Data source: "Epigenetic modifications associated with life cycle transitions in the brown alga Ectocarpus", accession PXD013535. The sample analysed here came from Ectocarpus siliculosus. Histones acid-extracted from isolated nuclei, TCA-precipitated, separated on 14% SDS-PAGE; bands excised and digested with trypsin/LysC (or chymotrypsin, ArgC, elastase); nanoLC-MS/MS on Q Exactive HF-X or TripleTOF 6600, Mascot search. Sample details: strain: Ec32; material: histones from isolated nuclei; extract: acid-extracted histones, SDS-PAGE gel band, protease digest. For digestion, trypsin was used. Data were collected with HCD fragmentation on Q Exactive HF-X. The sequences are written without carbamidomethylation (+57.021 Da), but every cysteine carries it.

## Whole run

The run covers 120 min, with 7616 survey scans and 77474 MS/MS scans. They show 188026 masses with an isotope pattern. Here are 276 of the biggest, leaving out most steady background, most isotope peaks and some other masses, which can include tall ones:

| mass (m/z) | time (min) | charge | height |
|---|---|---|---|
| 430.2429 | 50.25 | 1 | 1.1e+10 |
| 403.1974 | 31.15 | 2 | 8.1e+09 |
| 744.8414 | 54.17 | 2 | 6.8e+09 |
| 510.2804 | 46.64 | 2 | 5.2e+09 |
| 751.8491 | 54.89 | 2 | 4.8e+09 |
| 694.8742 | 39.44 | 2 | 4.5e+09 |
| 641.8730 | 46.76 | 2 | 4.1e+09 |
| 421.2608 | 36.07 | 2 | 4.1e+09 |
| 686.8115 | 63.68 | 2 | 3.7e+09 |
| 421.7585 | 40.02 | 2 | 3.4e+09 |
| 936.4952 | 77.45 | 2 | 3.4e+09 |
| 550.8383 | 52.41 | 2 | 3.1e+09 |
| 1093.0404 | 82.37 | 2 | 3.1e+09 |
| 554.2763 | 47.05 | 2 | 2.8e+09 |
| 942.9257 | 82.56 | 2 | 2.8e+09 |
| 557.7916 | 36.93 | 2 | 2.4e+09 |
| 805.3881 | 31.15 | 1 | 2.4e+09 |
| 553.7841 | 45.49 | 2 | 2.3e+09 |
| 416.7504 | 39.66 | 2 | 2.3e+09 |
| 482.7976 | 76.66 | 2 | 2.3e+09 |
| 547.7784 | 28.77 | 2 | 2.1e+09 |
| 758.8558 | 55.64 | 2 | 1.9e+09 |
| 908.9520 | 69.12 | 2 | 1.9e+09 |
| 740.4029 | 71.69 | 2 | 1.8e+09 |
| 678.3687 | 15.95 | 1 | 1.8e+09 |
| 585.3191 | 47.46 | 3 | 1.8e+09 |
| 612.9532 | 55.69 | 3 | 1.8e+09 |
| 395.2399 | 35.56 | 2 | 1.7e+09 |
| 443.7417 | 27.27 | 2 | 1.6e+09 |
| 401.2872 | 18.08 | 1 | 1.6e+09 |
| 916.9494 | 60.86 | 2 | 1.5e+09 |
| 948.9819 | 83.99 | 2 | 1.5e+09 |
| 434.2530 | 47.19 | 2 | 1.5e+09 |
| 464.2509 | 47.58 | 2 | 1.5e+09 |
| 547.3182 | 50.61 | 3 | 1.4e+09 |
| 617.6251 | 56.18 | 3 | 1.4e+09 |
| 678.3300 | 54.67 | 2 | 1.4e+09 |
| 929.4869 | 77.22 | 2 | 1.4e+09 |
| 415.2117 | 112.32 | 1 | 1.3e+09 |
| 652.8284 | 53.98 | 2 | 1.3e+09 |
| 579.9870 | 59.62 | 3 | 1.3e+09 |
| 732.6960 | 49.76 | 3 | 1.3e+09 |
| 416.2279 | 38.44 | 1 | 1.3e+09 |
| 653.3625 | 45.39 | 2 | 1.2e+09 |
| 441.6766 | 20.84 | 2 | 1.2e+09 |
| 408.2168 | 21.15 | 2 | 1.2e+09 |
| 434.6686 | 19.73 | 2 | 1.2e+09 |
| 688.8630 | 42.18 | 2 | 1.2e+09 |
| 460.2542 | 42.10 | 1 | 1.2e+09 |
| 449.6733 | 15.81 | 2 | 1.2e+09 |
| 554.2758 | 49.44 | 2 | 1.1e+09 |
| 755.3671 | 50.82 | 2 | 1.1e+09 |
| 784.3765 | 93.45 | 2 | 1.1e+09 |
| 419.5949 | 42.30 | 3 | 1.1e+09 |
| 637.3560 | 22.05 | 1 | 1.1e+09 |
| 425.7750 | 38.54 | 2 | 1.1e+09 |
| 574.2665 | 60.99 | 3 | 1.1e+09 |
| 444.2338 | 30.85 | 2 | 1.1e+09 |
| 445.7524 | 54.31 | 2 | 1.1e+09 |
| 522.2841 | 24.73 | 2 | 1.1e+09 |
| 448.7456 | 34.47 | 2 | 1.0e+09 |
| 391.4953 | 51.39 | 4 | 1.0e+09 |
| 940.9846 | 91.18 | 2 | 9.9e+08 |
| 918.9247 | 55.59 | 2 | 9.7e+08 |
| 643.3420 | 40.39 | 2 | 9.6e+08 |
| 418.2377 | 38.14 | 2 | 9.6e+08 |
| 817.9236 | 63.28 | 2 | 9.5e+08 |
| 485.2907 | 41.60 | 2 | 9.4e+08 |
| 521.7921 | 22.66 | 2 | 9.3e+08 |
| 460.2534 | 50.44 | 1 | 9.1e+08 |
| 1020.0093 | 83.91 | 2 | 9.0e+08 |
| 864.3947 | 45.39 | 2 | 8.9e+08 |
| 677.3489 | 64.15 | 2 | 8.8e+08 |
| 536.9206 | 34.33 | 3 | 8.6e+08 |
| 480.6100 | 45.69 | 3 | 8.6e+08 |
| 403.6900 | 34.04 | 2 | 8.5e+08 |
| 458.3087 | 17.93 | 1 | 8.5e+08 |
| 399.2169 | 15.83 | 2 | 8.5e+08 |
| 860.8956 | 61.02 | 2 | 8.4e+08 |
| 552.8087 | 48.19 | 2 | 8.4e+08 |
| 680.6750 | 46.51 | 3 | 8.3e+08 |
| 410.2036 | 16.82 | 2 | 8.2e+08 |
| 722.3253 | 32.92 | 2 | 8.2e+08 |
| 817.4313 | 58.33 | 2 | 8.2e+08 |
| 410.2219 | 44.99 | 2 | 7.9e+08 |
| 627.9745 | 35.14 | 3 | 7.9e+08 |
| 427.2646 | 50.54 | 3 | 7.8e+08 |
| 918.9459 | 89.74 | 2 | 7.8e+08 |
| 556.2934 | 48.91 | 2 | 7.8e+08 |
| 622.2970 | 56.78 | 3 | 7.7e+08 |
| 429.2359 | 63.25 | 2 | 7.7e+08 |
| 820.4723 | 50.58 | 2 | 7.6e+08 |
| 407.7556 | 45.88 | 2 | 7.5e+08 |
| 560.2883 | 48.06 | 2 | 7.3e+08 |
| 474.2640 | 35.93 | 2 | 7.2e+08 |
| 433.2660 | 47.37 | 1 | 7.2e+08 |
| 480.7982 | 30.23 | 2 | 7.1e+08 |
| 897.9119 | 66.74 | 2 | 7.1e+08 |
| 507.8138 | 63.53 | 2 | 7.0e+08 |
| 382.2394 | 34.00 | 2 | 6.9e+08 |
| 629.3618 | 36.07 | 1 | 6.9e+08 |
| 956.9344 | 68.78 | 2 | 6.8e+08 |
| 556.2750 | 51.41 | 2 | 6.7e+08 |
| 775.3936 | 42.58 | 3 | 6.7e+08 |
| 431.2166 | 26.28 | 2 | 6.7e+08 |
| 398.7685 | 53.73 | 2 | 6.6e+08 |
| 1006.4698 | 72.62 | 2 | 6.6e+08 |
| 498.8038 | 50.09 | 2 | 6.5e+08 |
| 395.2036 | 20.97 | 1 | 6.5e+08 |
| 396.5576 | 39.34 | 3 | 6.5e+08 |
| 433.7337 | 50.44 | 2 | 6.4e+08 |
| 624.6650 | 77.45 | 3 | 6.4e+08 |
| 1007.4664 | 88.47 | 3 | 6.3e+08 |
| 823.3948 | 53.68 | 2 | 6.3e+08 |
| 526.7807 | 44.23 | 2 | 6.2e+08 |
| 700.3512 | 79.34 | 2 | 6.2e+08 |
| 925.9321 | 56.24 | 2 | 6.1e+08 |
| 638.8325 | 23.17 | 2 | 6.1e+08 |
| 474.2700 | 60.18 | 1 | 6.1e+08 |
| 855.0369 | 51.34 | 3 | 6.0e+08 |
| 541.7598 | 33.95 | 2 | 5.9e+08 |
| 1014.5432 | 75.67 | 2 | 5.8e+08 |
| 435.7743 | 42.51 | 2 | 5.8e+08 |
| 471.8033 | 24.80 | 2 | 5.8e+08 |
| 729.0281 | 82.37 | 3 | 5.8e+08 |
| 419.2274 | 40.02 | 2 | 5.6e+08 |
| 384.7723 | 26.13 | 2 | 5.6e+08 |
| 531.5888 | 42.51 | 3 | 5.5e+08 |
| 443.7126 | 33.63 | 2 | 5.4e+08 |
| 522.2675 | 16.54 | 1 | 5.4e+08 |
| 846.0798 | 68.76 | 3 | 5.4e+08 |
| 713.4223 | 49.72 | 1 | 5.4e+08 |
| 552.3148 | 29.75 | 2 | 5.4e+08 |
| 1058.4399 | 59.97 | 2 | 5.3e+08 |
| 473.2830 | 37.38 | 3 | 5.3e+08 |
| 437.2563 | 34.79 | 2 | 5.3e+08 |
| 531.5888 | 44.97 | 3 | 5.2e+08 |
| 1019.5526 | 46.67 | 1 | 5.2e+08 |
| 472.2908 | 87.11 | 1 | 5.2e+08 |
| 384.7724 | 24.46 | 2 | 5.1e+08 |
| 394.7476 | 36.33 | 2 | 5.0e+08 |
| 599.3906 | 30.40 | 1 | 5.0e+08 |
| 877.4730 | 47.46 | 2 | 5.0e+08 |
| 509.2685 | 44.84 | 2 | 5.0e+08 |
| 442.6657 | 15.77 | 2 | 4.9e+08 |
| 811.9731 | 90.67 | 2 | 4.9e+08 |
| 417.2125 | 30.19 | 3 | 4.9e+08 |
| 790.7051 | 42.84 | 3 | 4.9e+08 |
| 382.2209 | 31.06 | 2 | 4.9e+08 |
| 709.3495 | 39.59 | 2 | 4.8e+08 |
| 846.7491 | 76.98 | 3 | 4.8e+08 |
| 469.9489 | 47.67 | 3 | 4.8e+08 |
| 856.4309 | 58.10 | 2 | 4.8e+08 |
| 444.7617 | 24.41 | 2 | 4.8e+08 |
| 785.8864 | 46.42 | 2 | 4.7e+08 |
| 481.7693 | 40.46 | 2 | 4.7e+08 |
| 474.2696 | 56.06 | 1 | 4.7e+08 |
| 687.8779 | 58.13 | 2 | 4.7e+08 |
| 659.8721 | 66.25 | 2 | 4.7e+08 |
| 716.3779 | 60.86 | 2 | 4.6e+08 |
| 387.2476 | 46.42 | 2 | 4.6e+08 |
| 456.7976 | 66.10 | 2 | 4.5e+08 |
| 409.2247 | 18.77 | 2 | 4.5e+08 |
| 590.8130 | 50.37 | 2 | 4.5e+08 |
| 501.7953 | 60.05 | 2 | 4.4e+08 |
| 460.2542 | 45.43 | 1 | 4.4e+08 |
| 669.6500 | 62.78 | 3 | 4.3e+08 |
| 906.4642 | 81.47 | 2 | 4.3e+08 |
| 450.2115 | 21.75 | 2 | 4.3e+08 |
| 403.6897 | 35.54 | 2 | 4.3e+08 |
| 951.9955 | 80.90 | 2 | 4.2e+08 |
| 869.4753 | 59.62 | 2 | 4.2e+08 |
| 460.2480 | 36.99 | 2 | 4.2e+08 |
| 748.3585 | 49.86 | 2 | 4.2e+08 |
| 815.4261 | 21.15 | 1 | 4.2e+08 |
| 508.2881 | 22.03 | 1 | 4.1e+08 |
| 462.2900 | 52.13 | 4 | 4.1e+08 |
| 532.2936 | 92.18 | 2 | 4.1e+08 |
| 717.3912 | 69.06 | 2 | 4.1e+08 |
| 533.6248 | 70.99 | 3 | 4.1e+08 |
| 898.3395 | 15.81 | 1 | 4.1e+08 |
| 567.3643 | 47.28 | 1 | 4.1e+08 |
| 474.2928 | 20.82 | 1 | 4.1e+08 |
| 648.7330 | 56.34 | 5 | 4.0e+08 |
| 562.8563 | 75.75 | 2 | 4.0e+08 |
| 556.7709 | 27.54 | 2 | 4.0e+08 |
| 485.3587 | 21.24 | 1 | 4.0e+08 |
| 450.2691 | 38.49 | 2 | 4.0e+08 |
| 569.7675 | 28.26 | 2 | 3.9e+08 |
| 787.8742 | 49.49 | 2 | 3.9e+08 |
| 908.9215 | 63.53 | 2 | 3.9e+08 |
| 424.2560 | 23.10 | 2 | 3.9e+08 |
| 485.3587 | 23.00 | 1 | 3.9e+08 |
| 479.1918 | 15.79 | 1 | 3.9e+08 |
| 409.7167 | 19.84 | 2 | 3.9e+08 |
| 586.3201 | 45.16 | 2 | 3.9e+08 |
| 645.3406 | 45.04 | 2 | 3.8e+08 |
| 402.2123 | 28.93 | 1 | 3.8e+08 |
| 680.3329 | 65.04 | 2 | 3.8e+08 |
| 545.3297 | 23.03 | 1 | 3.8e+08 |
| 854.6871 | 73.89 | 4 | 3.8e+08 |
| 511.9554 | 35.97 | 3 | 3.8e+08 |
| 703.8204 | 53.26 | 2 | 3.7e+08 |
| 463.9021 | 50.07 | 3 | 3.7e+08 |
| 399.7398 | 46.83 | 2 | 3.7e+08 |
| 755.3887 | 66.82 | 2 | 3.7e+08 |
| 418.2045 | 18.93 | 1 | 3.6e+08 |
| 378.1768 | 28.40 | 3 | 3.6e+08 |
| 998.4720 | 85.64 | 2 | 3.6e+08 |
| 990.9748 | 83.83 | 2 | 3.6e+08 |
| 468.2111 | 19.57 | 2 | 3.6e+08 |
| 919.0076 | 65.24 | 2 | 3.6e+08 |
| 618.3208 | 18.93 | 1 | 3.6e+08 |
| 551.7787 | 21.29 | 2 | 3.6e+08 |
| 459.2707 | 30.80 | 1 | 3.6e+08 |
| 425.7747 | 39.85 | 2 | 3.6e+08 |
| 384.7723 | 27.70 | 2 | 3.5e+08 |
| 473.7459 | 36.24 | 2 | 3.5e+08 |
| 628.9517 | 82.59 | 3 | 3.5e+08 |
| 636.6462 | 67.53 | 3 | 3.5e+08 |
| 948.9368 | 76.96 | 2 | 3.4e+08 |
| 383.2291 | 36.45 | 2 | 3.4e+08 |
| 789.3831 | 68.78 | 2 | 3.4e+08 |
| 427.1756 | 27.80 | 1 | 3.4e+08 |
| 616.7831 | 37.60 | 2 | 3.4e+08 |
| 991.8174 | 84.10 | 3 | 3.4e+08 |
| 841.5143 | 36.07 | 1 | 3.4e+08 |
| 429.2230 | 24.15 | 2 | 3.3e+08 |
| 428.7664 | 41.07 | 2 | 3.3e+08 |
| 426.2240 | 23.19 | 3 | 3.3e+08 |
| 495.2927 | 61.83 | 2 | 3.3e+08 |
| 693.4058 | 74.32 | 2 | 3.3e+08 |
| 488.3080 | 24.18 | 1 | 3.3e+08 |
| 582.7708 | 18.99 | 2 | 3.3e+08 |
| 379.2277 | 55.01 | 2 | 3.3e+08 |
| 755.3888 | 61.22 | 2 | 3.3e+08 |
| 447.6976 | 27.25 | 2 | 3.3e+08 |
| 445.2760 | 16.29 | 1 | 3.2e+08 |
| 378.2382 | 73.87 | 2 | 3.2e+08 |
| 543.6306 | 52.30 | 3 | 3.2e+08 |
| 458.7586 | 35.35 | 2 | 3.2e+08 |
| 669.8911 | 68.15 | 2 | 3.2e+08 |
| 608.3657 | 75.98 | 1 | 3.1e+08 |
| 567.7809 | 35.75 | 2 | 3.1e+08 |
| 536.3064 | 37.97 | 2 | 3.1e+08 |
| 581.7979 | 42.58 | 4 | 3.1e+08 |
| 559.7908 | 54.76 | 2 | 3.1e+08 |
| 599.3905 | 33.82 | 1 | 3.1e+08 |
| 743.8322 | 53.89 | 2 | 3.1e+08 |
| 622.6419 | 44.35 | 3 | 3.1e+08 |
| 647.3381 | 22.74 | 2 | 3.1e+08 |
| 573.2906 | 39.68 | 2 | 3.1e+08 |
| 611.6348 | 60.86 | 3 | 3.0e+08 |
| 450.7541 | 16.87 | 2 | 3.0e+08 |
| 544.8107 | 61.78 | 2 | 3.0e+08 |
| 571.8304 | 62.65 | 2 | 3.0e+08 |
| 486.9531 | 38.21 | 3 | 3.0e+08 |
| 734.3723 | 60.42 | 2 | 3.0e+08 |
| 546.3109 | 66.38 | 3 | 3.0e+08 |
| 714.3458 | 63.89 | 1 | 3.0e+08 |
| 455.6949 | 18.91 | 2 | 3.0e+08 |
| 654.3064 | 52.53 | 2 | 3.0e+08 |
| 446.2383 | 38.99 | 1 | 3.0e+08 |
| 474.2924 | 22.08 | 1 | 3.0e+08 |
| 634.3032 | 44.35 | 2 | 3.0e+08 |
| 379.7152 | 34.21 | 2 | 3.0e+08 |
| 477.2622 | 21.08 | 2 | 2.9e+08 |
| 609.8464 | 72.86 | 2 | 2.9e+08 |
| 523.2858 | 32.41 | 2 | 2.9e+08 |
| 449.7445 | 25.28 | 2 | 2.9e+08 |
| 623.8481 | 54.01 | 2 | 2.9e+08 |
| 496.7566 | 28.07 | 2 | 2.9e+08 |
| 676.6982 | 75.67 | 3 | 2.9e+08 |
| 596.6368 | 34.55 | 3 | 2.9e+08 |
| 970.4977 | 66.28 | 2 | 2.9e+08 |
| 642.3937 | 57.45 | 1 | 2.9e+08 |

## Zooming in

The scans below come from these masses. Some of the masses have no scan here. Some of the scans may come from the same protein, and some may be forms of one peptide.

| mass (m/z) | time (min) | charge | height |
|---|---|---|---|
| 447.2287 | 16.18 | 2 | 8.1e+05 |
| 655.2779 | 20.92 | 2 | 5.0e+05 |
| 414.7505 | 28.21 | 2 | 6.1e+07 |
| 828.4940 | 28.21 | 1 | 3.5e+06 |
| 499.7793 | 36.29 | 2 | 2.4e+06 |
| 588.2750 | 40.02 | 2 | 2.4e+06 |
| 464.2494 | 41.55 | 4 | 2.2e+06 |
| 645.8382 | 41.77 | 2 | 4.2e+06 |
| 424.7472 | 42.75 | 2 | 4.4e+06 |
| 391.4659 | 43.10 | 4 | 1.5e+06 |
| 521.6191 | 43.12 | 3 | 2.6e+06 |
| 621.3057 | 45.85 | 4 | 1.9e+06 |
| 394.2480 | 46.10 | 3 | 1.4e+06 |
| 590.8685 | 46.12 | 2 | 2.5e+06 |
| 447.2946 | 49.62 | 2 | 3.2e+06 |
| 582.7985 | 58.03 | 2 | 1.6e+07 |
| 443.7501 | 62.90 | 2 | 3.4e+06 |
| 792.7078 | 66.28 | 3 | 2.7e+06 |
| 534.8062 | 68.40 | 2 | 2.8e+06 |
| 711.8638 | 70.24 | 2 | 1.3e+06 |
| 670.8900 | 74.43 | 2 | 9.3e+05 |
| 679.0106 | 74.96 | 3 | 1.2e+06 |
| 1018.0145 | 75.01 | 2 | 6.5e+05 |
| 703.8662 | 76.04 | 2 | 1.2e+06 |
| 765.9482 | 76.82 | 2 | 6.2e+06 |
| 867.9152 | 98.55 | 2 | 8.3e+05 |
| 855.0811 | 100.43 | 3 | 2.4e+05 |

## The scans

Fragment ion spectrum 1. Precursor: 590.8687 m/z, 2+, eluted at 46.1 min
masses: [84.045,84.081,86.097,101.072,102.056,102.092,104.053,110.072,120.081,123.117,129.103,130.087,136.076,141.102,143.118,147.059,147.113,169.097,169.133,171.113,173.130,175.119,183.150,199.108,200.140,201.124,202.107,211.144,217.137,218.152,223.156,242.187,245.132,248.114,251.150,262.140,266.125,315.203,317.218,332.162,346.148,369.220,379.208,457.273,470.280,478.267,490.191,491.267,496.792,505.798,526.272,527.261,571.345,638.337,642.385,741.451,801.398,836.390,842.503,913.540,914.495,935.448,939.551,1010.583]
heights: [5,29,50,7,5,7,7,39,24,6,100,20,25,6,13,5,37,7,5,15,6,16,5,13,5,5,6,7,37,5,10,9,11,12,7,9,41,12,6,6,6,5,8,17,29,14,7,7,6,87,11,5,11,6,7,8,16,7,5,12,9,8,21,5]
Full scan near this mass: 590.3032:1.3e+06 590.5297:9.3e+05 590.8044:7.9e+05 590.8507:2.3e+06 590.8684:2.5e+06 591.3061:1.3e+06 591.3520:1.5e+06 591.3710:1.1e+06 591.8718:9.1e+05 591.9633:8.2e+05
Peak identities:
y1-H2O 129.103
imm L/I 86.097
y1 147.113
y9++ 470.280
imm K-NH3 84.081
y9 939.551
y1-NH3 130.087
y5 571.345
b2 242.187
y2 262.140
y7 741.451
y6 642.385
y8 842.503
Candidate sequences: {"KLPTVAPLVDK": 0.99}
Protein: Aldo/keto reductase family protein (Esi_0182_0018, D8LGX8)

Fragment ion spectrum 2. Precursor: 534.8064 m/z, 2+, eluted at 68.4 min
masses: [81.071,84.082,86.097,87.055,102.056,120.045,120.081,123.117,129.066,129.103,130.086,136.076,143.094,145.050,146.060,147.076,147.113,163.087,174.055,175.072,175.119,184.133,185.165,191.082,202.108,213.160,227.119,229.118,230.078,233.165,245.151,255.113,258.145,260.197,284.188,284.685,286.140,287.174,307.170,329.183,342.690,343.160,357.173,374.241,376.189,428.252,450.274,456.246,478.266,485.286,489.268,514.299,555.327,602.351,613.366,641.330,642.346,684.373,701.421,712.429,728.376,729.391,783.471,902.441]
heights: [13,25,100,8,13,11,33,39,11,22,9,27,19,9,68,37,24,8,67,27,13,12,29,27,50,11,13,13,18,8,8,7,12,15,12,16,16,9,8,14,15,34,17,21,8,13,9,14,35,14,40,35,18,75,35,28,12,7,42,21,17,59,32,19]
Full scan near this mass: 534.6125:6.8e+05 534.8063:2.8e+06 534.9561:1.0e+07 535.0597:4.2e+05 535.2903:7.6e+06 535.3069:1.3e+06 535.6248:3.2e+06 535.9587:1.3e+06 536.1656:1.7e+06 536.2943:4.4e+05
Peak identities:
imm L/I 86.097
y5 613.366
y8++ 478.266
y4 514.299
y6 712.429
b3 357.173
a3 329.183
b4 456.246
y1 175.119
a4 428.252
imm E 102.056
imm N 87.055
Candidate sequences: {"LENVVPELR": 0.60}
Protein: indole-3-glycerol-phosphate synthase (IGPS, D8LBG8), if the peptide is right

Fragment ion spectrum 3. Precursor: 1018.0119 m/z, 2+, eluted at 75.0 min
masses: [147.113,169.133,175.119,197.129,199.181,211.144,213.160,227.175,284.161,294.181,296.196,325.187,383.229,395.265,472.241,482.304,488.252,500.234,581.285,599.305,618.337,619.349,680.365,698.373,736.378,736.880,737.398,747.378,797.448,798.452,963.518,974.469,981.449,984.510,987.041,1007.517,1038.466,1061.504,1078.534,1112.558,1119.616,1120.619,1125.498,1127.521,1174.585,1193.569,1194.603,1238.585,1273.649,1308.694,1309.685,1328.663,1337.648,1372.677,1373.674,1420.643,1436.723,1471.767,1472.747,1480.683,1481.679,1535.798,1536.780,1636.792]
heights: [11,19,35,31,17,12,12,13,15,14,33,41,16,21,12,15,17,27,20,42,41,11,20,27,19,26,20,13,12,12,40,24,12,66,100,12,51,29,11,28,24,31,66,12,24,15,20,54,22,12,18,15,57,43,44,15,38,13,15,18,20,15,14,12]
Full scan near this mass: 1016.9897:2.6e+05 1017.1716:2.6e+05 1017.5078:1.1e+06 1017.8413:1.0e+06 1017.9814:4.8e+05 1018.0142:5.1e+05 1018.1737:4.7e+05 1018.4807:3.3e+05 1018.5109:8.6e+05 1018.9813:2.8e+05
Peak identities:
y10 1125.498
y12 1337.648
y11 1238.585
y9 1038.466
b6 599.305
y5 618.337
y13 1436.723
y1 175.119
internal PVV 296.196
y10-CH4SO 1061.504
b5 500.234
b7 698.373
y9-CH4SO 974.469
y11-CH4SO 1174.585
y12-CH4SO 1273.649
internal PVVV 395.265
b7-H2O 680.365
internal SPVV 383.229
y14 1535.798
internal SPV 284.161
y6 747.378
b8 M+1 798.452
b8 797.448
y8 981.449
a5 472.241
Candidate sequences: {"SESPVVVVLSGSM[Oxidation]EPAFQR": 0.99}
Protein: Signal peptidase complex catalytic subunit SEC11 (Sec11, D8LRQ0)

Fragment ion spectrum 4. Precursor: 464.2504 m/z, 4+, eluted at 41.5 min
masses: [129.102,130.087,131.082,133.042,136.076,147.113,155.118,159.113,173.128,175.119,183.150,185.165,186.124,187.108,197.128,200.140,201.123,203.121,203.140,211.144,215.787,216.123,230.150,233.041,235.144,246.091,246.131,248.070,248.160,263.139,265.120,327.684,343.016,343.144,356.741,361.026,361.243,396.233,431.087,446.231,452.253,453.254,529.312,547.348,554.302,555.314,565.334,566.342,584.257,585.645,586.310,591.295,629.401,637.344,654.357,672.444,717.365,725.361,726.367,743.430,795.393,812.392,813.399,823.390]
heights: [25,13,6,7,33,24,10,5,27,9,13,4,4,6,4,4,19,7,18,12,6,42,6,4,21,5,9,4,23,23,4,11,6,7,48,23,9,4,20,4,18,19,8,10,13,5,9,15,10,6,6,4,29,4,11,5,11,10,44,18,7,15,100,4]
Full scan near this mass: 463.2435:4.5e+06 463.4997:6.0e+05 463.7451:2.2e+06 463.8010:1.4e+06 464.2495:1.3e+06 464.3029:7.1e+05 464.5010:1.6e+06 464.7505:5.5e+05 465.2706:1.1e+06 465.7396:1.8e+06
Peak identities:
y1-H2O 129.102
y1 147.113
y2 248.160
y1-NH3 130.087
y5 547.348
y3 361.243
b15-NH3++ 795.393
a2 203.121
y2-H2O 230.150
y16+++ 585.645
y12++ 637.344
Candidate sequences: {"VMNVHEKPDGSISVLTK": 0.90}
Protein: Signal peptidase complex catalytic subunit SEC11 (Sec11, D8LRQ0)
Likely also present: ISCIGFTK (2+, m/z 463.24): b2 201.123, y4 452.253, y5 565.334, y6 725.361, y7 812.392

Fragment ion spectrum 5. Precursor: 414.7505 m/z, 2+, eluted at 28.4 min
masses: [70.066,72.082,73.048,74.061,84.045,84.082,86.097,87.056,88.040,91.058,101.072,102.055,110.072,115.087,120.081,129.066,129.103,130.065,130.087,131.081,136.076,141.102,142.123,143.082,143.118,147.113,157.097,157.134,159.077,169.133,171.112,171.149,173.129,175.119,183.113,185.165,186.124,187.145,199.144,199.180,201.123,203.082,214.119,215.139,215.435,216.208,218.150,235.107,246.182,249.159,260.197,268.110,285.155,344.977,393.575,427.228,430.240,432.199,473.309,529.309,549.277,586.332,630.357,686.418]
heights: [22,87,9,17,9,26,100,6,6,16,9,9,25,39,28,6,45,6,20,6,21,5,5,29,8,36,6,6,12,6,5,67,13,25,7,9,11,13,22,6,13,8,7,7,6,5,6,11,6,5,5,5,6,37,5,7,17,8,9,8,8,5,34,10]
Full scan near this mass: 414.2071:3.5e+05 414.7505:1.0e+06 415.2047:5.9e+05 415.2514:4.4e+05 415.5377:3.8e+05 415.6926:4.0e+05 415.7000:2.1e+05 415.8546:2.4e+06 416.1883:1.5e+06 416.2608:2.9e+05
Peak identities:
imm L/I 86.097
imm V 72.082
y1-H2O 129.103
a2 115.087
y1 147.113
b2 143.082
imm K-NH3 84.082
y1-NH3 130.087
y8 686.418
y5 473.309
internal GGV 214.119
b6 427.228
internal AGGV 285.155
y2 260.197
Candidate sequences: {"AAGGVAAAIK": 0.99}
Protein: Aldo/keto reductase family protein (Esi_0182_0018, D8LGX8)

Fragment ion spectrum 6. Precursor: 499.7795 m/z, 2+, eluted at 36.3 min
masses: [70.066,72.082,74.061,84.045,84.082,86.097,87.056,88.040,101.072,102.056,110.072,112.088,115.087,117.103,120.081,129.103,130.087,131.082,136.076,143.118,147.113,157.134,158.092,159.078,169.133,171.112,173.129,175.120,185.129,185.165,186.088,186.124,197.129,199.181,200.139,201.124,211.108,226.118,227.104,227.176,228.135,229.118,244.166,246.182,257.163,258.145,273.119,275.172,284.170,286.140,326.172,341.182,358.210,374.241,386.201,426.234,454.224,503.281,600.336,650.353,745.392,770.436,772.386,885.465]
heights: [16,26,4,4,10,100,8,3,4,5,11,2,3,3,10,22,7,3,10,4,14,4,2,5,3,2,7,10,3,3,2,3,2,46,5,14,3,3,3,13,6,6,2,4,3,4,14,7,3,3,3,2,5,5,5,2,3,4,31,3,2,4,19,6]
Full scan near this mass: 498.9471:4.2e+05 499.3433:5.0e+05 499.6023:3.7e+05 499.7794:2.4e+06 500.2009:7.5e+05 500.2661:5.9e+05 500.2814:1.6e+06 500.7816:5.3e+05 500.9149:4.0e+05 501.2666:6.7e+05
Peak identities:
imm L/I 86.097
a2 199.181
y5 600.336
imm V 72.082
y1-H2O 129.103
y7 772.386
imm P 70.066
y1 147.113
internal EV-CO 201.124
b2 227.176
imm K-NH3 84.082
y1-NH3 130.087
y2 275.172
internal EV 229.118
internal VQ 228.135
y8 885.465
y3 374.241
imm E 102.056
internal VQ-CO 200.139
imm Q 101.072
internal LG-CO 143.118
y4 503.281
y2-NH3 258.145
imm E-H2O 84.045
internal PE 227.104
internal PEV 326.172
internal EV-H2O 211.108
internal LGD 286.140
y2-H2O 257.163
imm D 88.040
internal LG 171.112
Candidate sequences: {"ILGDPEVQK": 0.99}
Protein: indole-3-glycerol-phosphate synthase (IGPS, D8LBG8)

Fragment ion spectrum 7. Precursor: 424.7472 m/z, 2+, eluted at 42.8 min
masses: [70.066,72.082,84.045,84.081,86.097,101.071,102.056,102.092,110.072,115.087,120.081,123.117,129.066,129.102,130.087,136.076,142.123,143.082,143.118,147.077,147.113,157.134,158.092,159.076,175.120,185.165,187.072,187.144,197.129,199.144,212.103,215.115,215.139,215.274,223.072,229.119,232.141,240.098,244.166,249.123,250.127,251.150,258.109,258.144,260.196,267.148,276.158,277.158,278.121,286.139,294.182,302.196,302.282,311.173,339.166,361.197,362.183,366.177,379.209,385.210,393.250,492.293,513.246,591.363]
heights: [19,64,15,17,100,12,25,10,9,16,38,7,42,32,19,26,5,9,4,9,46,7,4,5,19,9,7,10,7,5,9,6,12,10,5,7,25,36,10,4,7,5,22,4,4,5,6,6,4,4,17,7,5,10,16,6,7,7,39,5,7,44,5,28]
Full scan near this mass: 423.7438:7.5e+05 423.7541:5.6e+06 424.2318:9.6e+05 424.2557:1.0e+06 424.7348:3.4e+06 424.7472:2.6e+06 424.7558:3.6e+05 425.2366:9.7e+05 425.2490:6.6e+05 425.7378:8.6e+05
Peak identities:
imm V 72.082
y1 147.113
b2 129.066
imm F 120.081
b3-H2O 240.098
y1-H2O 129.102
imm E 102.056
b3 258.109
y1-NH3 130.087
y2 294.182
imm K-NH3 84.081
b4-H2O 339.166
imm E-H2O 84.045
a2 101.071
y3 393.250
y2-NH3 277.158
internal GEVV 385.210
internal GEV 286.139
Candidate sequences: {"AGEVVVFK": 0.60}
Protein: Signal peptidase complex catalytic subunit SEC11 (Sec11, D8LRQ0), if the peptide is right

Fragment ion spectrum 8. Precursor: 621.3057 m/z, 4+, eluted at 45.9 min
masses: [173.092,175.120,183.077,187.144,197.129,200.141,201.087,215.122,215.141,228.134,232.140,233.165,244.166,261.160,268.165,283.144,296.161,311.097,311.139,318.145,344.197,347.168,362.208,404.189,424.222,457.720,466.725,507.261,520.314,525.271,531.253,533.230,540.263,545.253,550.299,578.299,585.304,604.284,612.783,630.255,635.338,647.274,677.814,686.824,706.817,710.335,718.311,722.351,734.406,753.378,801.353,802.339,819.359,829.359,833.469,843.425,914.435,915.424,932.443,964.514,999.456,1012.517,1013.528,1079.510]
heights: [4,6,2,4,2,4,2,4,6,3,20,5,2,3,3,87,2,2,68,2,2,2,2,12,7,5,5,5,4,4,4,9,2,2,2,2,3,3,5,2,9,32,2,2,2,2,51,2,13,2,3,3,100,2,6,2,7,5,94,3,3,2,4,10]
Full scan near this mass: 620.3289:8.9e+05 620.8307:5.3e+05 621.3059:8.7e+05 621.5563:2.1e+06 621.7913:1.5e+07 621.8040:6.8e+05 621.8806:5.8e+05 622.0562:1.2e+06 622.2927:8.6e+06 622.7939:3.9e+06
Peak identities: nothing assigned
Candidate sequences: unidentified
A peptide near this m/z would explain some peaks: YFLTANEGDGR (2+, m/z 621.79): y1 175.120, y2 232.140, b2 311.139, y3 347.168, y4 404.189, b3 424.222, b4 525.271, y5 533.230, y6 647.274, y7 718.311, y8 819.359, y9 932.443, y10 1079.510

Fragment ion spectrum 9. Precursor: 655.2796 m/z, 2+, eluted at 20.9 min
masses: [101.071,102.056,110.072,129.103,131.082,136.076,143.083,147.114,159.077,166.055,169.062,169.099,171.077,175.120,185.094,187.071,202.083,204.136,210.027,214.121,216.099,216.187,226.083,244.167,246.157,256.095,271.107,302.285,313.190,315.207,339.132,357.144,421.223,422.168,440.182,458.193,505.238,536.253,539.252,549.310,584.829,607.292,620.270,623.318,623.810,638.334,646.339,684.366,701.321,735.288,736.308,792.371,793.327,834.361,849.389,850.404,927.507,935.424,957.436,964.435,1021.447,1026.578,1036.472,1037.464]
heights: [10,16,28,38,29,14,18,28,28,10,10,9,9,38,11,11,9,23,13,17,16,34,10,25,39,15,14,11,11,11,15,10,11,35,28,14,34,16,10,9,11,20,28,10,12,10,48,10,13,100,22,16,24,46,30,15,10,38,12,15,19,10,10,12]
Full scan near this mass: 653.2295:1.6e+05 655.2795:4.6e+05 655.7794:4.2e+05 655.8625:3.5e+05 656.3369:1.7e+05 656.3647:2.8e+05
Peak identities:
y7 735.288
y8 834.361
y2 246.157
y9 935.424
y1 175.120
y5 505.238
a2 159.077
y6 620.270
a1 102.056
b3-H2O 256.095
b5-H2O 458.193
b2 187.071
b2-H2O 169.062
b4-H2O 357.144
y10 1036.472
Candidate sequences: {"EGSTTVDDGSDAR": 0.99}
Protein: indole-3-glycerol-phosphate synthase (IGPS, D8LBG8)

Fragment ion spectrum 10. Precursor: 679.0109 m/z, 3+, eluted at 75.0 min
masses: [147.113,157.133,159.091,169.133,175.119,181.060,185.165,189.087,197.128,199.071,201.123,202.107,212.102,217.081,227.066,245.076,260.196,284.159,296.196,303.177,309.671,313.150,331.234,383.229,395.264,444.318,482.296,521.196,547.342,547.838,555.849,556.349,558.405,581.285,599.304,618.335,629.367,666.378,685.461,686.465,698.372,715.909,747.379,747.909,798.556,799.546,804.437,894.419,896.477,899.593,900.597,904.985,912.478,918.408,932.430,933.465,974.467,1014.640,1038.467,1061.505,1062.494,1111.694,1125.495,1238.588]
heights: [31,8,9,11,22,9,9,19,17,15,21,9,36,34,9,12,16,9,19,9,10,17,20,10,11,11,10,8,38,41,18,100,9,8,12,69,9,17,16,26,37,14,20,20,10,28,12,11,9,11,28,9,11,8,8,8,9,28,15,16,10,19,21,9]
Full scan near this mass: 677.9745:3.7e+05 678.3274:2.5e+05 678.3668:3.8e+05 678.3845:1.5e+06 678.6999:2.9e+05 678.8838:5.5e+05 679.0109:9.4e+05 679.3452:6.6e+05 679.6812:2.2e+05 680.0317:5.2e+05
Same neutral mass as scan 3, in a different charge state and at about the same time. Shared peaks include that scan's b6, b7, y1, y5, y6, y9, y10 and y11.
Peak identities:
y5 618.335
b7 698.372
b2 217.081
y1 175.119
y10 1125.495
y6 747.379
a2 189.087
internal PVV 296.196
y10-CH4SO 1061.505
b2-H2O 199.071
y9 1038.467
b6 599.304
y7 894.419
internal PVVV 395.264
y5++ 309.671
internal SPVV 383.229
y2 303.177
y9-CH4SO 974.467
y11 1238.588
internal SPV 284.159
Candidate sequences: {"SESPVVVVLSGSM[Oxidation]EPAFQR": 0.99}
Protein: Signal peptidase complex catalytic subunit SEC11 (Sec11, D8LRQ0)

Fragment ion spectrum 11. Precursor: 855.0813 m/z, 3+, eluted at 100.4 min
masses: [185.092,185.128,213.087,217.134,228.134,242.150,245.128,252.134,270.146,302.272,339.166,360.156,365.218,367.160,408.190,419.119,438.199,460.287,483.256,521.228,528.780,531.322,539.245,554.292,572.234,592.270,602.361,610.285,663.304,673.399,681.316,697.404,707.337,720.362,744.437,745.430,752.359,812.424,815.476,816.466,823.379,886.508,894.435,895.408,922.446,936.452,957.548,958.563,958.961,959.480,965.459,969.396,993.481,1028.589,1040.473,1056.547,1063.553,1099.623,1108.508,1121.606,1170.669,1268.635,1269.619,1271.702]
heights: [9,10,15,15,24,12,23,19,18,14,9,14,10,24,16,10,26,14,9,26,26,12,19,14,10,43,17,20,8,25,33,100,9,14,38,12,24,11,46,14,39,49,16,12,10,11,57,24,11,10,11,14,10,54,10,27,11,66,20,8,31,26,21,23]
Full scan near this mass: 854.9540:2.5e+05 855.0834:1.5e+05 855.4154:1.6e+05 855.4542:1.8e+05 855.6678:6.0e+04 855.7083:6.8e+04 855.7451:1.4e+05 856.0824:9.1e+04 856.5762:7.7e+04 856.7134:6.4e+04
Peak identities:
y6 697.404
y9 1056.547
y11 1268.635
y9++ 528.780
b2 228.134
y7 812.424
Candidate sequences: {"VQPFYLADM[Oxidation]DVPDPFDPPAVWK": 0.70}
Protein: indole-3-glycerol-phosphate synthase (IGPS, D8LBG8), if the peptide is right

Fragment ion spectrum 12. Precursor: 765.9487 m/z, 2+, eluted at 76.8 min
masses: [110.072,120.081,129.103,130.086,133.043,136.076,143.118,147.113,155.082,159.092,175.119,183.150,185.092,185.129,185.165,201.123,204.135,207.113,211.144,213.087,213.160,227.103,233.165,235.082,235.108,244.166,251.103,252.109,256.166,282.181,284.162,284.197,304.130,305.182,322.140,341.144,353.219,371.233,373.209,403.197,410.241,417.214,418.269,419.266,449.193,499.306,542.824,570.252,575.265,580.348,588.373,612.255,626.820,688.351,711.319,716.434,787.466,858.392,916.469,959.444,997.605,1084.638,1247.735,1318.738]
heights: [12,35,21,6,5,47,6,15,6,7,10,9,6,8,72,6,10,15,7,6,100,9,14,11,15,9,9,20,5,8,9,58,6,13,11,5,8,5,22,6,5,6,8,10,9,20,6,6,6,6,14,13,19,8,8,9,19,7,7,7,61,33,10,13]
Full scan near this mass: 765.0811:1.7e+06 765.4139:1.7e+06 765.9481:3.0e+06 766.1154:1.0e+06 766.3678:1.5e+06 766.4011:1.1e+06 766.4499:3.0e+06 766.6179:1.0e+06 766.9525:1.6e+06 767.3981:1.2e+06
Peak identities:
b2 213.160
a2 185.165
y10 997.605
b3 284.197
imm Y 136.076
y11 1084.638
y1-H2O 129.103
y10++ 499.306
y8 787.466
y1 147.113
internal AY 235.108
internal AY-CO 207.113
y6 588.373
y13 1318.738
y3 305.182
internal AYS 322.140
y2 204.135
y7 716.434
internal YS 251.103
internal PL-CO 183.150
y4 418.269
internal LA 185.129
internal PLA 282.181
internal PL 211.144
y1-NH3 130.086
y11++ 542.824
internal AYS-H2O 304.130
internal SP 185.092
internal PLAQGL 580.348
internal PLAQ 410.241
Candidate sequences: {"VLAYSPLAQGLLTGK": 0.99}
Protein: Aldo/keto reductase family protein (Esi_0182_0018, D8LGX8)

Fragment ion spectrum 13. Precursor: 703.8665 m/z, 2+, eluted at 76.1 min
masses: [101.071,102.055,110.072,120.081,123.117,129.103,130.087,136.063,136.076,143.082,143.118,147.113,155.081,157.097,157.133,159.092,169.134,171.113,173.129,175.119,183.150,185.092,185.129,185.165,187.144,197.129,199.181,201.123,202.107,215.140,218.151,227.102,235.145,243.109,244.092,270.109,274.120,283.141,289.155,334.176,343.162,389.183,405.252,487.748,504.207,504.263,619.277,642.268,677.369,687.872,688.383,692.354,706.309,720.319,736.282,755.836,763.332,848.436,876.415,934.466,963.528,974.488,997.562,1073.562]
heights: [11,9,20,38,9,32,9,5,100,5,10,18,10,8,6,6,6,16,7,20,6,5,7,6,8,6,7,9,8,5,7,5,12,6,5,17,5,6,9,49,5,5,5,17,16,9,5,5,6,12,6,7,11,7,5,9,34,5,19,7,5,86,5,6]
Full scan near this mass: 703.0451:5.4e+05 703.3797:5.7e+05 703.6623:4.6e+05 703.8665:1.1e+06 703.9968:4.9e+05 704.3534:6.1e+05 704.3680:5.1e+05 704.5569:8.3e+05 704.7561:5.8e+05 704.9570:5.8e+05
Peak identities:
imm Y 136.076
y8 974.488
b3 334.176
y1 175.119
y8++ 487.748
b2 171.113
imm Q 101.071
a2 143.118
y5 692.354
y9 1073.562
imm W 159.092
internal PGQ 283.141
Candidate sequences: {"GLYVPGQMWLSR": 0.90}
Protein: Signal peptidase complex catalytic subunit SEC11 (Sec11, D8LRQ0)
Likely also present: GVQDSEEFDLIIGSDGANSR (3+, m/z 703.66): b2 157.097, y6 619.277, y7 706.309, y8 763.332, y9 876.415

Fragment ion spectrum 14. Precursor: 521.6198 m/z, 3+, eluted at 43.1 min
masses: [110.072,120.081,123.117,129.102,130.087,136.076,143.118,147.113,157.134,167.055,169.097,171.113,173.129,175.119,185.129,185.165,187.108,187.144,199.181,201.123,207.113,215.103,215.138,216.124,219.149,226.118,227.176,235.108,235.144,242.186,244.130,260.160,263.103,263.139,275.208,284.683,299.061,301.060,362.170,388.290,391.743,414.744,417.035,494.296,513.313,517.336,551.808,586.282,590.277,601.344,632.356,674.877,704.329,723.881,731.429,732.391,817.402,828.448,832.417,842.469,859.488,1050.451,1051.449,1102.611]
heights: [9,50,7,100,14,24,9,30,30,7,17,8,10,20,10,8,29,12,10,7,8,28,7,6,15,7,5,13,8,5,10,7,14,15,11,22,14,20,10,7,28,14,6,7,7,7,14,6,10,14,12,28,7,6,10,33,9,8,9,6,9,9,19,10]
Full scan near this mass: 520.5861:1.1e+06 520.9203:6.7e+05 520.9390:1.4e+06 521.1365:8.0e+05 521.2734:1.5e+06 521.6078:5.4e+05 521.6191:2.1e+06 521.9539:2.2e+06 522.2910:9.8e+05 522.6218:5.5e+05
Peak identities:
y1-H2O 129.102
imm F 120.081
y12++ 732.391
y1 147.113
a2 187.108
b2 215.103
y11++ 674.877
y9++ 551.808
y1-NH3 130.087
y10++ 601.344
y5 632.356
y2 275.208
b3 362.170
y6 731.429
y9 1102.611
y7 859.488
b7 832.417
y4 517.336
y3 388.290
y8++ 494.296
y12-NH3++ 723.881
y7-NH3 842.469
Candidate sequences: {"VDFVDKQVDELKK": 0.99}
Protein: Signal peptidase complex catalytic subunit SEC11 (Sec11, D8LRQ0)

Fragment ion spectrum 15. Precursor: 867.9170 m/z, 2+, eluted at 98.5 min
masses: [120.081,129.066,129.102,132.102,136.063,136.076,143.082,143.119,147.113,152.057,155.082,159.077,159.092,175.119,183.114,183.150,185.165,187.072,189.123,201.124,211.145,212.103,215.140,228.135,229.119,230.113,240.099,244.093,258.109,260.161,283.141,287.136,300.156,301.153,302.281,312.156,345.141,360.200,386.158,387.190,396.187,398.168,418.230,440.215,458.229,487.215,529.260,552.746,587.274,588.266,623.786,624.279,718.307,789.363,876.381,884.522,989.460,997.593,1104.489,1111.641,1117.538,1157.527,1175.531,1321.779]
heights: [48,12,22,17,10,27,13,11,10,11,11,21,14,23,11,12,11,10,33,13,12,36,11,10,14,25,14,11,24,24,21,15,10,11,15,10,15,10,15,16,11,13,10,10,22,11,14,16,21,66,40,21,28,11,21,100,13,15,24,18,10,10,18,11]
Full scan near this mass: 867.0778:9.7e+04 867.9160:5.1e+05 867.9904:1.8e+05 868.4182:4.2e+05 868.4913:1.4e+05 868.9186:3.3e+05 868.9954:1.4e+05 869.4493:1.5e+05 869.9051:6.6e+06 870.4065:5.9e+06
Peak identities:
internal AAS-H2O 212.103
y2 189.123
b6 718.307
internal AAS 230.113
internal DAA 258.109
y3 260.161
b10 1104.489
b4 458.229
b5 587.274
b8 876.381
b11 1175.531
y1 132.102
internal SALD 387.190
internal SEQ 345.141
internal SAAG 287.136
b2 201.124
b9 989.460
internal AAAS 301.153
b2-H2O 183.114
b4-H2O 440.215
y5 418.230
b3-H2O 312.156
internal ALD 300.156
b11-H2O 1157.527
Candidate sequences: {"LSEQEMSALDAAASAAGL": 0.99}
Protein: Aldo/keto reductase family protein (Esi_0182_0018, D8LGX8)

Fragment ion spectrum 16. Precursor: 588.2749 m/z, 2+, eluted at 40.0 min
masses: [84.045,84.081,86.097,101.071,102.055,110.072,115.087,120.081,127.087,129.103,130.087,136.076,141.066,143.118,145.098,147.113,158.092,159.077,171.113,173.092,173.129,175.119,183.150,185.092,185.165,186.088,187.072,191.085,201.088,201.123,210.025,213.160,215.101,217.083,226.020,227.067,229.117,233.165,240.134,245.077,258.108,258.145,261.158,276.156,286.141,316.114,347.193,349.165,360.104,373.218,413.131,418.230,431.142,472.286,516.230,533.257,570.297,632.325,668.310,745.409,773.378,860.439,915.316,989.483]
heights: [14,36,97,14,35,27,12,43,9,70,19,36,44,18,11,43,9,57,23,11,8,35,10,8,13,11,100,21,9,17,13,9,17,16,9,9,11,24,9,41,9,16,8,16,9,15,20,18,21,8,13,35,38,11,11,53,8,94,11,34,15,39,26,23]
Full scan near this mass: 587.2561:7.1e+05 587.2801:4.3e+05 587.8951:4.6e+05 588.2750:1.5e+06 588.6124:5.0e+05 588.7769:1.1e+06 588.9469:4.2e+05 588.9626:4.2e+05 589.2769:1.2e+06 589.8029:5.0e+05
Peak identities:
b2 187.072
imm L/I 86.097
y6 632.325
y1-H2O 129.103
a2 159.077
y5 533.257
y1 147.113
internal DE 245.077
y8 860.439
b4 431.142
imm K-NH3 84.081
imm E 102.055
y4 418.230
y7 745.409
y9 989.483
internal DED 360.104
y3 347.193
y1-NH3 130.087
internal VD 215.101
internal DI-CO 201.123
y2 276.156
internal DE-CO 217.083
y2-H2O 258.145
b3 316.114
imm E-H2O 84.045
b4-H2O 413.131
internal IV-CO 185.165
internal AE-CO 173.092
y5-NH3 516.230
internal DI 229.117
internal AE 201.088
internal IV 213.160
internal DAA 258.108
internal VDA 286.141
internal DE-H2O 227.067
Candidate sequences: {"ADEDIVDAAEK": 0.99}
Protein: Aldo/keto reductase family protein (Esi_0182_0018, D8LGX8)

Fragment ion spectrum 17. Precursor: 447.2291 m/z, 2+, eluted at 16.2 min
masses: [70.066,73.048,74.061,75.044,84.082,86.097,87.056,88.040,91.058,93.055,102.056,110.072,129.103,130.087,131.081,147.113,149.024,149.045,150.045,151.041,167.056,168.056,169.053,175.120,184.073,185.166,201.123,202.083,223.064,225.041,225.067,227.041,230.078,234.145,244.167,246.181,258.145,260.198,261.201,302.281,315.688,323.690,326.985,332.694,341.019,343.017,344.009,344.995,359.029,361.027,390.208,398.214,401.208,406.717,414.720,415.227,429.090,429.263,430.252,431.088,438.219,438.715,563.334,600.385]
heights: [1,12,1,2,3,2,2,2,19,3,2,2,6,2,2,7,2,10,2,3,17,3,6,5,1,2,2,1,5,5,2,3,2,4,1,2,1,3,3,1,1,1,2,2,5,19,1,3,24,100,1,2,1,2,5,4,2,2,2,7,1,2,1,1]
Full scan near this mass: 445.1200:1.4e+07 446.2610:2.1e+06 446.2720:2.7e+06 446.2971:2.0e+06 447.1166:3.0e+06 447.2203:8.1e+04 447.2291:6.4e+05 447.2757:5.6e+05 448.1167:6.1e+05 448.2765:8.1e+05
Peak identities:
y1 147.113
y1-H2O 129.103
precursor-CH4SO++ 415.227
imm K-NH3 84.082
y5++ 332.694
imm L/I 86.097
imm D 88.040
y1-NH3 130.087
a1 87.056
b2 230.078
precursor-NH3++ 438.715
a2 202.083
y6++ 390.208
precursor-H2O++ 438.219
y5-CH4SO 600.385
y4 563.334
y5-H2O++ 323.690
imm T 74.061
Candidate sequences: {"NDTM[Oxidation]IRK": 0.90}
Protein: Mago nashi (MGO, D7FPG1)

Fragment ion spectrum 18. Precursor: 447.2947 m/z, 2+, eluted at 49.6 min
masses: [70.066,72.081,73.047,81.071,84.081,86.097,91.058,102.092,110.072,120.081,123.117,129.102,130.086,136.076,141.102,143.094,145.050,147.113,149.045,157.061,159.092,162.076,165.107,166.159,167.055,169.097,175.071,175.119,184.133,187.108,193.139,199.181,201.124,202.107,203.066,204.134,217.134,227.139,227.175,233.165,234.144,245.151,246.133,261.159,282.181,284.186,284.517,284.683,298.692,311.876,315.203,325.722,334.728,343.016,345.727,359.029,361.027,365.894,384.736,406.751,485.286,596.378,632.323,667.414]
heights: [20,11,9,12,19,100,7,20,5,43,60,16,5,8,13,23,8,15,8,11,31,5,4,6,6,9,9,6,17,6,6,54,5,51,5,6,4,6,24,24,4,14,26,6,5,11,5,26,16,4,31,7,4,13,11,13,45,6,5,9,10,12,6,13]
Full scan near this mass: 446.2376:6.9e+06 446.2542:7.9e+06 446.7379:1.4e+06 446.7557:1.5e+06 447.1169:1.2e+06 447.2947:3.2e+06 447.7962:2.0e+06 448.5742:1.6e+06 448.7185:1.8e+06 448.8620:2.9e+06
Peak identities:
imm L/I 86.097
a2 199.181
y3 315.203
b2 227.175
imm P 70.066
imm K-NH3 84.081
y6++ 298.692
y1-H2O 129.102
y1 147.113
y7 667.414
y6 596.378
y1-NH3 130.086
y2-NH3 201.124
internal IAP 282.181
Candidate sequences: {"LIAPALPAK": 0.98}
Protein: indole-3-glycerol-phosphate synthase (IGPS, D8LBG8)

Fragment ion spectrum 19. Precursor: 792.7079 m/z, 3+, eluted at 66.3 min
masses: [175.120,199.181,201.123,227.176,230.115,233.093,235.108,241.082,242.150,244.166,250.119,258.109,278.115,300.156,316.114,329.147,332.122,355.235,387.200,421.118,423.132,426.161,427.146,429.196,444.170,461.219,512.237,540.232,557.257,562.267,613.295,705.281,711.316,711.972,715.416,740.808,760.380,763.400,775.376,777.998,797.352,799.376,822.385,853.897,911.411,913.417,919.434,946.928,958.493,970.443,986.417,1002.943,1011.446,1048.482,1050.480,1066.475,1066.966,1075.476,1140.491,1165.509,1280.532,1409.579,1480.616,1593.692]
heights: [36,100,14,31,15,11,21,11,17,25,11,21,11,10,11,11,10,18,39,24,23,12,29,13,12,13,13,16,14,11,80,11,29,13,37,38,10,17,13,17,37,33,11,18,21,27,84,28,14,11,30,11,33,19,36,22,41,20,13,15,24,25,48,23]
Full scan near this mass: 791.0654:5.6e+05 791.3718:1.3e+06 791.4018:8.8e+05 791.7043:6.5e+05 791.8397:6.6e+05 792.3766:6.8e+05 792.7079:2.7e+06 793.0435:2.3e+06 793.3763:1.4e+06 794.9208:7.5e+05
Peak identities:
a2 199.181
y5 613.295
y12 1480.616
y18-NH3++ 1066.966
y3 387.200
y12++ 740.808
y13++ 797.352
y8 1050.480
y1 175.120
y17++ 1011.446
y6 799.376
b2 227.176
y16++ 946.928
y7 913.417
y11 1409.579
y10 1280.532
y13 1593.692
y18-H2O++ 1066.475
internal QE 258.109
y15++ 911.411
y18++ 1075.476
y14++ 853.897
b3 355.235
internal IQ 242.150
y9 1165.509
internal QE-CO 230.115
internal EADI 429.196
internal QEA 329.147
internal EAD 316.114
y17-NH3++ 1002.943
internal ADI 300.156
Candidate sequences: {"IIQEADIIAEDDHNWPEPDR": 0.99}
Protein: Mago nashi (MGO, D7FPG1)

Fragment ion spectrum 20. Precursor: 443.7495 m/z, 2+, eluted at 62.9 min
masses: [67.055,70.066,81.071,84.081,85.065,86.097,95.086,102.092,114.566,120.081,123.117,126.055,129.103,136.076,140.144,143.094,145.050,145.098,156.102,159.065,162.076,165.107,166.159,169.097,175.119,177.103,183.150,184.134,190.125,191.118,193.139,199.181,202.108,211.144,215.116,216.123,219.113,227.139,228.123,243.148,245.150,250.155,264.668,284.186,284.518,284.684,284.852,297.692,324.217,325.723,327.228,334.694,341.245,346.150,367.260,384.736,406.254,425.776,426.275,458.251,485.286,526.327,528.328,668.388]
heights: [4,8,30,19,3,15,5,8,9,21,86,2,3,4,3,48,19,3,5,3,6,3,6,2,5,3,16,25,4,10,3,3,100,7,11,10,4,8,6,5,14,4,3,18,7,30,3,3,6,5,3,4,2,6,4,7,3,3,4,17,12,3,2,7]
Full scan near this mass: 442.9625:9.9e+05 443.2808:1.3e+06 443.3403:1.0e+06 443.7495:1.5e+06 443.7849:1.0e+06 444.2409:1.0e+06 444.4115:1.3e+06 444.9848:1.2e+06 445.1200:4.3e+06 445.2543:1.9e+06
Peak identities: nothing assigned
Candidate sequences: no reliable match

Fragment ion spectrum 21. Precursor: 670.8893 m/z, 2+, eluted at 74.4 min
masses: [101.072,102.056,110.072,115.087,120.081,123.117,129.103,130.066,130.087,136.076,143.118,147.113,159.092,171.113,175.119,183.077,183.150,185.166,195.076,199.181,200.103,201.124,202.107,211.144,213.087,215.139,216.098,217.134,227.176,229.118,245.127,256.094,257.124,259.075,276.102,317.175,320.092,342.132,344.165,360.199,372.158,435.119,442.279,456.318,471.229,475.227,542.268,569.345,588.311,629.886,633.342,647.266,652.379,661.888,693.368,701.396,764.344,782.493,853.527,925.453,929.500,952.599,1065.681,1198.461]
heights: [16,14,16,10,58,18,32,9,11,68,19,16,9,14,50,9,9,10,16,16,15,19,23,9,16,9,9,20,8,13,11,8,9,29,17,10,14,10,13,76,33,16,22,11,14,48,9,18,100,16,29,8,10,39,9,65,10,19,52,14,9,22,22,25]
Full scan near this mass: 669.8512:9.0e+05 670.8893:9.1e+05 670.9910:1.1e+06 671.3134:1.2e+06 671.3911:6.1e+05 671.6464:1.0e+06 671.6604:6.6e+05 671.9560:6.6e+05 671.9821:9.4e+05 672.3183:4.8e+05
Peak identities:
y8 853.527
y1 175.119
precursor-H2O++ 661.888
b3-NH3 372.158
b2-NH3 259.075
y4 442.279
y10 1065.681
y9 952.599
y7 782.493
b2 276.102
a1 101.072
b4-NH3 471.229
y6-NH3 652.379
b5-NH3 542.268
Candidate sequences: {"QM[Oxidation]LVALNLPGIR": 0.99}
Protein: indole-3-glycerol-phosphate synthase (IGPS, D8LBG8)
Likely also present: YDGTVEVDGM[Oxidation]DLILDGQR (3+, m/z 671.31): y3 360.199, y4 475.227, y5 588.311, y6 701.396, b7 764.344, b11 1198.461

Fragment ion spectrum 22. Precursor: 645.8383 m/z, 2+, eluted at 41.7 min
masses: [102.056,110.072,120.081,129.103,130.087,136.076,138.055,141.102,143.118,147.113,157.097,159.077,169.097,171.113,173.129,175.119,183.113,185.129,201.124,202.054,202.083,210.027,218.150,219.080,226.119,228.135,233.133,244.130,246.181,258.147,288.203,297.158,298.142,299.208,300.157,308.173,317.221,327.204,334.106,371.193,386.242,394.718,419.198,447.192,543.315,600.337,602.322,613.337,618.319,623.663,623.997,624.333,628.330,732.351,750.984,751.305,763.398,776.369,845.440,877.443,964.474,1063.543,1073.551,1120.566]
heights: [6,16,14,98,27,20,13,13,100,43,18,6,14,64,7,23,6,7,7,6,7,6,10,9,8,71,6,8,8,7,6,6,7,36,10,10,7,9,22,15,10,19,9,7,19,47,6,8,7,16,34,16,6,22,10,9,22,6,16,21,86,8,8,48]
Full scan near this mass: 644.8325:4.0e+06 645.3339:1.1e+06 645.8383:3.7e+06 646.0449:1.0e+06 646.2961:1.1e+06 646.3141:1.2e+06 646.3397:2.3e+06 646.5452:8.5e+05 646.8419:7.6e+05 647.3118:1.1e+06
Peak identities:
a2 143.118
y1-H2O 129.103
y9 964.474
b3 228.135
b2 171.113
y11 1120.566
y6 600.337
y1 147.113
y3-H2O 299.208
y1-NH3 130.087
y7 763.398
y8 877.443
imm Y 136.076
y5 543.315
internal VG 157.097
internal EAV 300.157
b4 327.204
internal GVS-H2O 226.119
y2 246.181
internal GVS 244.130
y10 1063.543
y3 317.221
internal SN 202.083
internal PEA 298.142
imm E 102.056
Candidate sequences: {"AVGVSNYGPEAVK": 0.99}
Protein: Aldo/keto reductase family protein (Esi_0182_0018, D8LGX8)

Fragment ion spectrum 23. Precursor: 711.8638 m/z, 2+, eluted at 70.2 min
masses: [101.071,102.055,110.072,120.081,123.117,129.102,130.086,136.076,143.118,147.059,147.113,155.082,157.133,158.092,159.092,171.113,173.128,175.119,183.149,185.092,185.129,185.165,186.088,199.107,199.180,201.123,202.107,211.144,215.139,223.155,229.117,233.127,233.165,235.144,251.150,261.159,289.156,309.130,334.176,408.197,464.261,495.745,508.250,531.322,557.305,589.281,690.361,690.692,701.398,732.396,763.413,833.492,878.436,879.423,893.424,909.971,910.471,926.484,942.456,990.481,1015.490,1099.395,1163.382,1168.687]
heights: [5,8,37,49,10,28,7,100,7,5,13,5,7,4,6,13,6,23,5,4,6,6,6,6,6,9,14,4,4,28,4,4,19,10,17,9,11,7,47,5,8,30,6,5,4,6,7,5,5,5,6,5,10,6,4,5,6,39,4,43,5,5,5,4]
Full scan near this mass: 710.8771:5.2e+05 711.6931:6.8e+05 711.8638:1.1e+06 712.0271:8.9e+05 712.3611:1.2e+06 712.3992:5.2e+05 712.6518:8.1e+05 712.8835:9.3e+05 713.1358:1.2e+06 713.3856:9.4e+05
Compared with scan 13, the neutral mass is about 15.99 Da heavier. Shared peaks include that scan's b2, b3 and y1. Shifted by that mass, divided by the ion's charge: scan 13's y8 to 990.481, y8++ to 495.745.
Peak identities:
imm Y 136.076
b3 334.176
y8 990.481
y8-CH4SO 926.484
y8++ 495.745
y1 175.119
b2 171.113
a2 143.118
imm W 159.092
imm Q 101.071
y1-NH3 158.092
y7 893.424
Candidate sequences: {"GLYVPGQM[Oxidation]WLSR": 0.90}
Protein: Signal peptidase complex catalytic subunit SEC11 (Sec11, D8LRQ0)

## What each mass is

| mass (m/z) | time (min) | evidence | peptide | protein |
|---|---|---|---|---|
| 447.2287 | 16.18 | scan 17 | NDTM[Oxidation]IRK | MGO |
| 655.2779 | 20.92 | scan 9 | EGSTTVDDGSDAR | IGPS |
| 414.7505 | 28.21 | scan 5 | AAGGVAAAIK | Aldo/keto reductase family protein (D8LGX8) |
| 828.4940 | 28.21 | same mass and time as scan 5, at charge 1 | AAGGVAAAIK | Aldo/keto reductase family protein (D8LGX8) |
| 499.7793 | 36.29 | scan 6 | ILGDPEVQK | IGPS |
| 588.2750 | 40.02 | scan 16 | ADEDIVDAAEK | Aldo/keto reductase family protein (D8LGX8) |
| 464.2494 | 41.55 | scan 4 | VMNVHEKPDGSISVLTK | Sec11 |
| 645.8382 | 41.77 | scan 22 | AVGVSNYGPEAVK | Aldo/keto reductase family protein (D8LGX8) |
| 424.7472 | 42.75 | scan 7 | AGEVVVFK (uncertain) | Sec11, if the peptide is right |
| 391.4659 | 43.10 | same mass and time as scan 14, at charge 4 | VDFVDKQVDELKK | Sec11 |
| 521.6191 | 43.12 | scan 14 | VDFVDKQVDELKK | Sec11 |
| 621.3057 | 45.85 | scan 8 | unlabelled | - |
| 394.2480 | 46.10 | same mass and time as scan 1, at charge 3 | KLPTVAPLVDK | Aldo/keto reductase family protein (D8LGX8) |
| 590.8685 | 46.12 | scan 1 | KLPTVAPLVDK | Aldo/keto reductase family protein (D8LGX8) |
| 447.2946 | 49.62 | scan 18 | LIAPALPAK | IGPS |
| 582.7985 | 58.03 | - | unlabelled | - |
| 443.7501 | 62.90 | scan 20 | unlabelled | - |
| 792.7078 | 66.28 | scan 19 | IIQEADIIAEDDHNWPEPDR | MGO |
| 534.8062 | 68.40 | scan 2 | LENVVPELR (uncertain) | IGPS, if the peptide is right |
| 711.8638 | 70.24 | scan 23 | GLYVPGQM[Oxidation]WLSR | Sec11 |
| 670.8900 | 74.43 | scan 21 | QM[Oxidation]LVALNLPGIR | IGPS |
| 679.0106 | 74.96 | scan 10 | SESPVVVVLSGSM[Oxidation]EPAFQR | Sec11 |
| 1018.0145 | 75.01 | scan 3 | SESPVVVVLSGSM[Oxidation]EPAFQR | Sec11 |
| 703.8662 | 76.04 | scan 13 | GLYVPGQMWLSR | Sec11 |
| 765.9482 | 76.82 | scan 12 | VLAYSPLAQGLLTGK | Aldo/keto reductase family protein (D8LGX8) |
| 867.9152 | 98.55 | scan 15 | LSEQEMSALDAAASAAGL | Aldo/keto reductase family protein (D8LGX8) |
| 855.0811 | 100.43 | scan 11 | VQPFYLADM[Oxidation]DVPDPFDPPAVWK (uncertain) | IGPS, if the peptide is right |

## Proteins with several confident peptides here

- Scans 1, 5, 12, 15, 16 and 22: 6 peptides of Aldo/keto reductase family protein (Esi_0182_0018, D8LGX8). These scans cover residues 4-24, 192-204, 247-261, 279-289 and 337-354 of its 354 residues.
- Scans 3, 4, 10, 13, 14 and 23: 4 peptides of Signal peptidase complex catalytic subunit SEC11 (Sec11, D8LRQ0). These scans cover residues 2-14, 49-67, 101-117 and 127-138 of its 183 residues. Scan 7 may belong here too.
- Scans 6, 9, 18 and 21: 4 peptides of indole-3-glycerol-phosphate synthase (IGPS, D8LBG8). These scans cover residues 568-580, 776-784, 809-820 and 842-850 of its 903 residues. Scans 2 and 11 may belong here too.
- Scans 17 and 19: 2 peptides of Mago nashi (MGO, D7FPG1). These scans cover residues 21-27 and 42-61 of its 129 residues.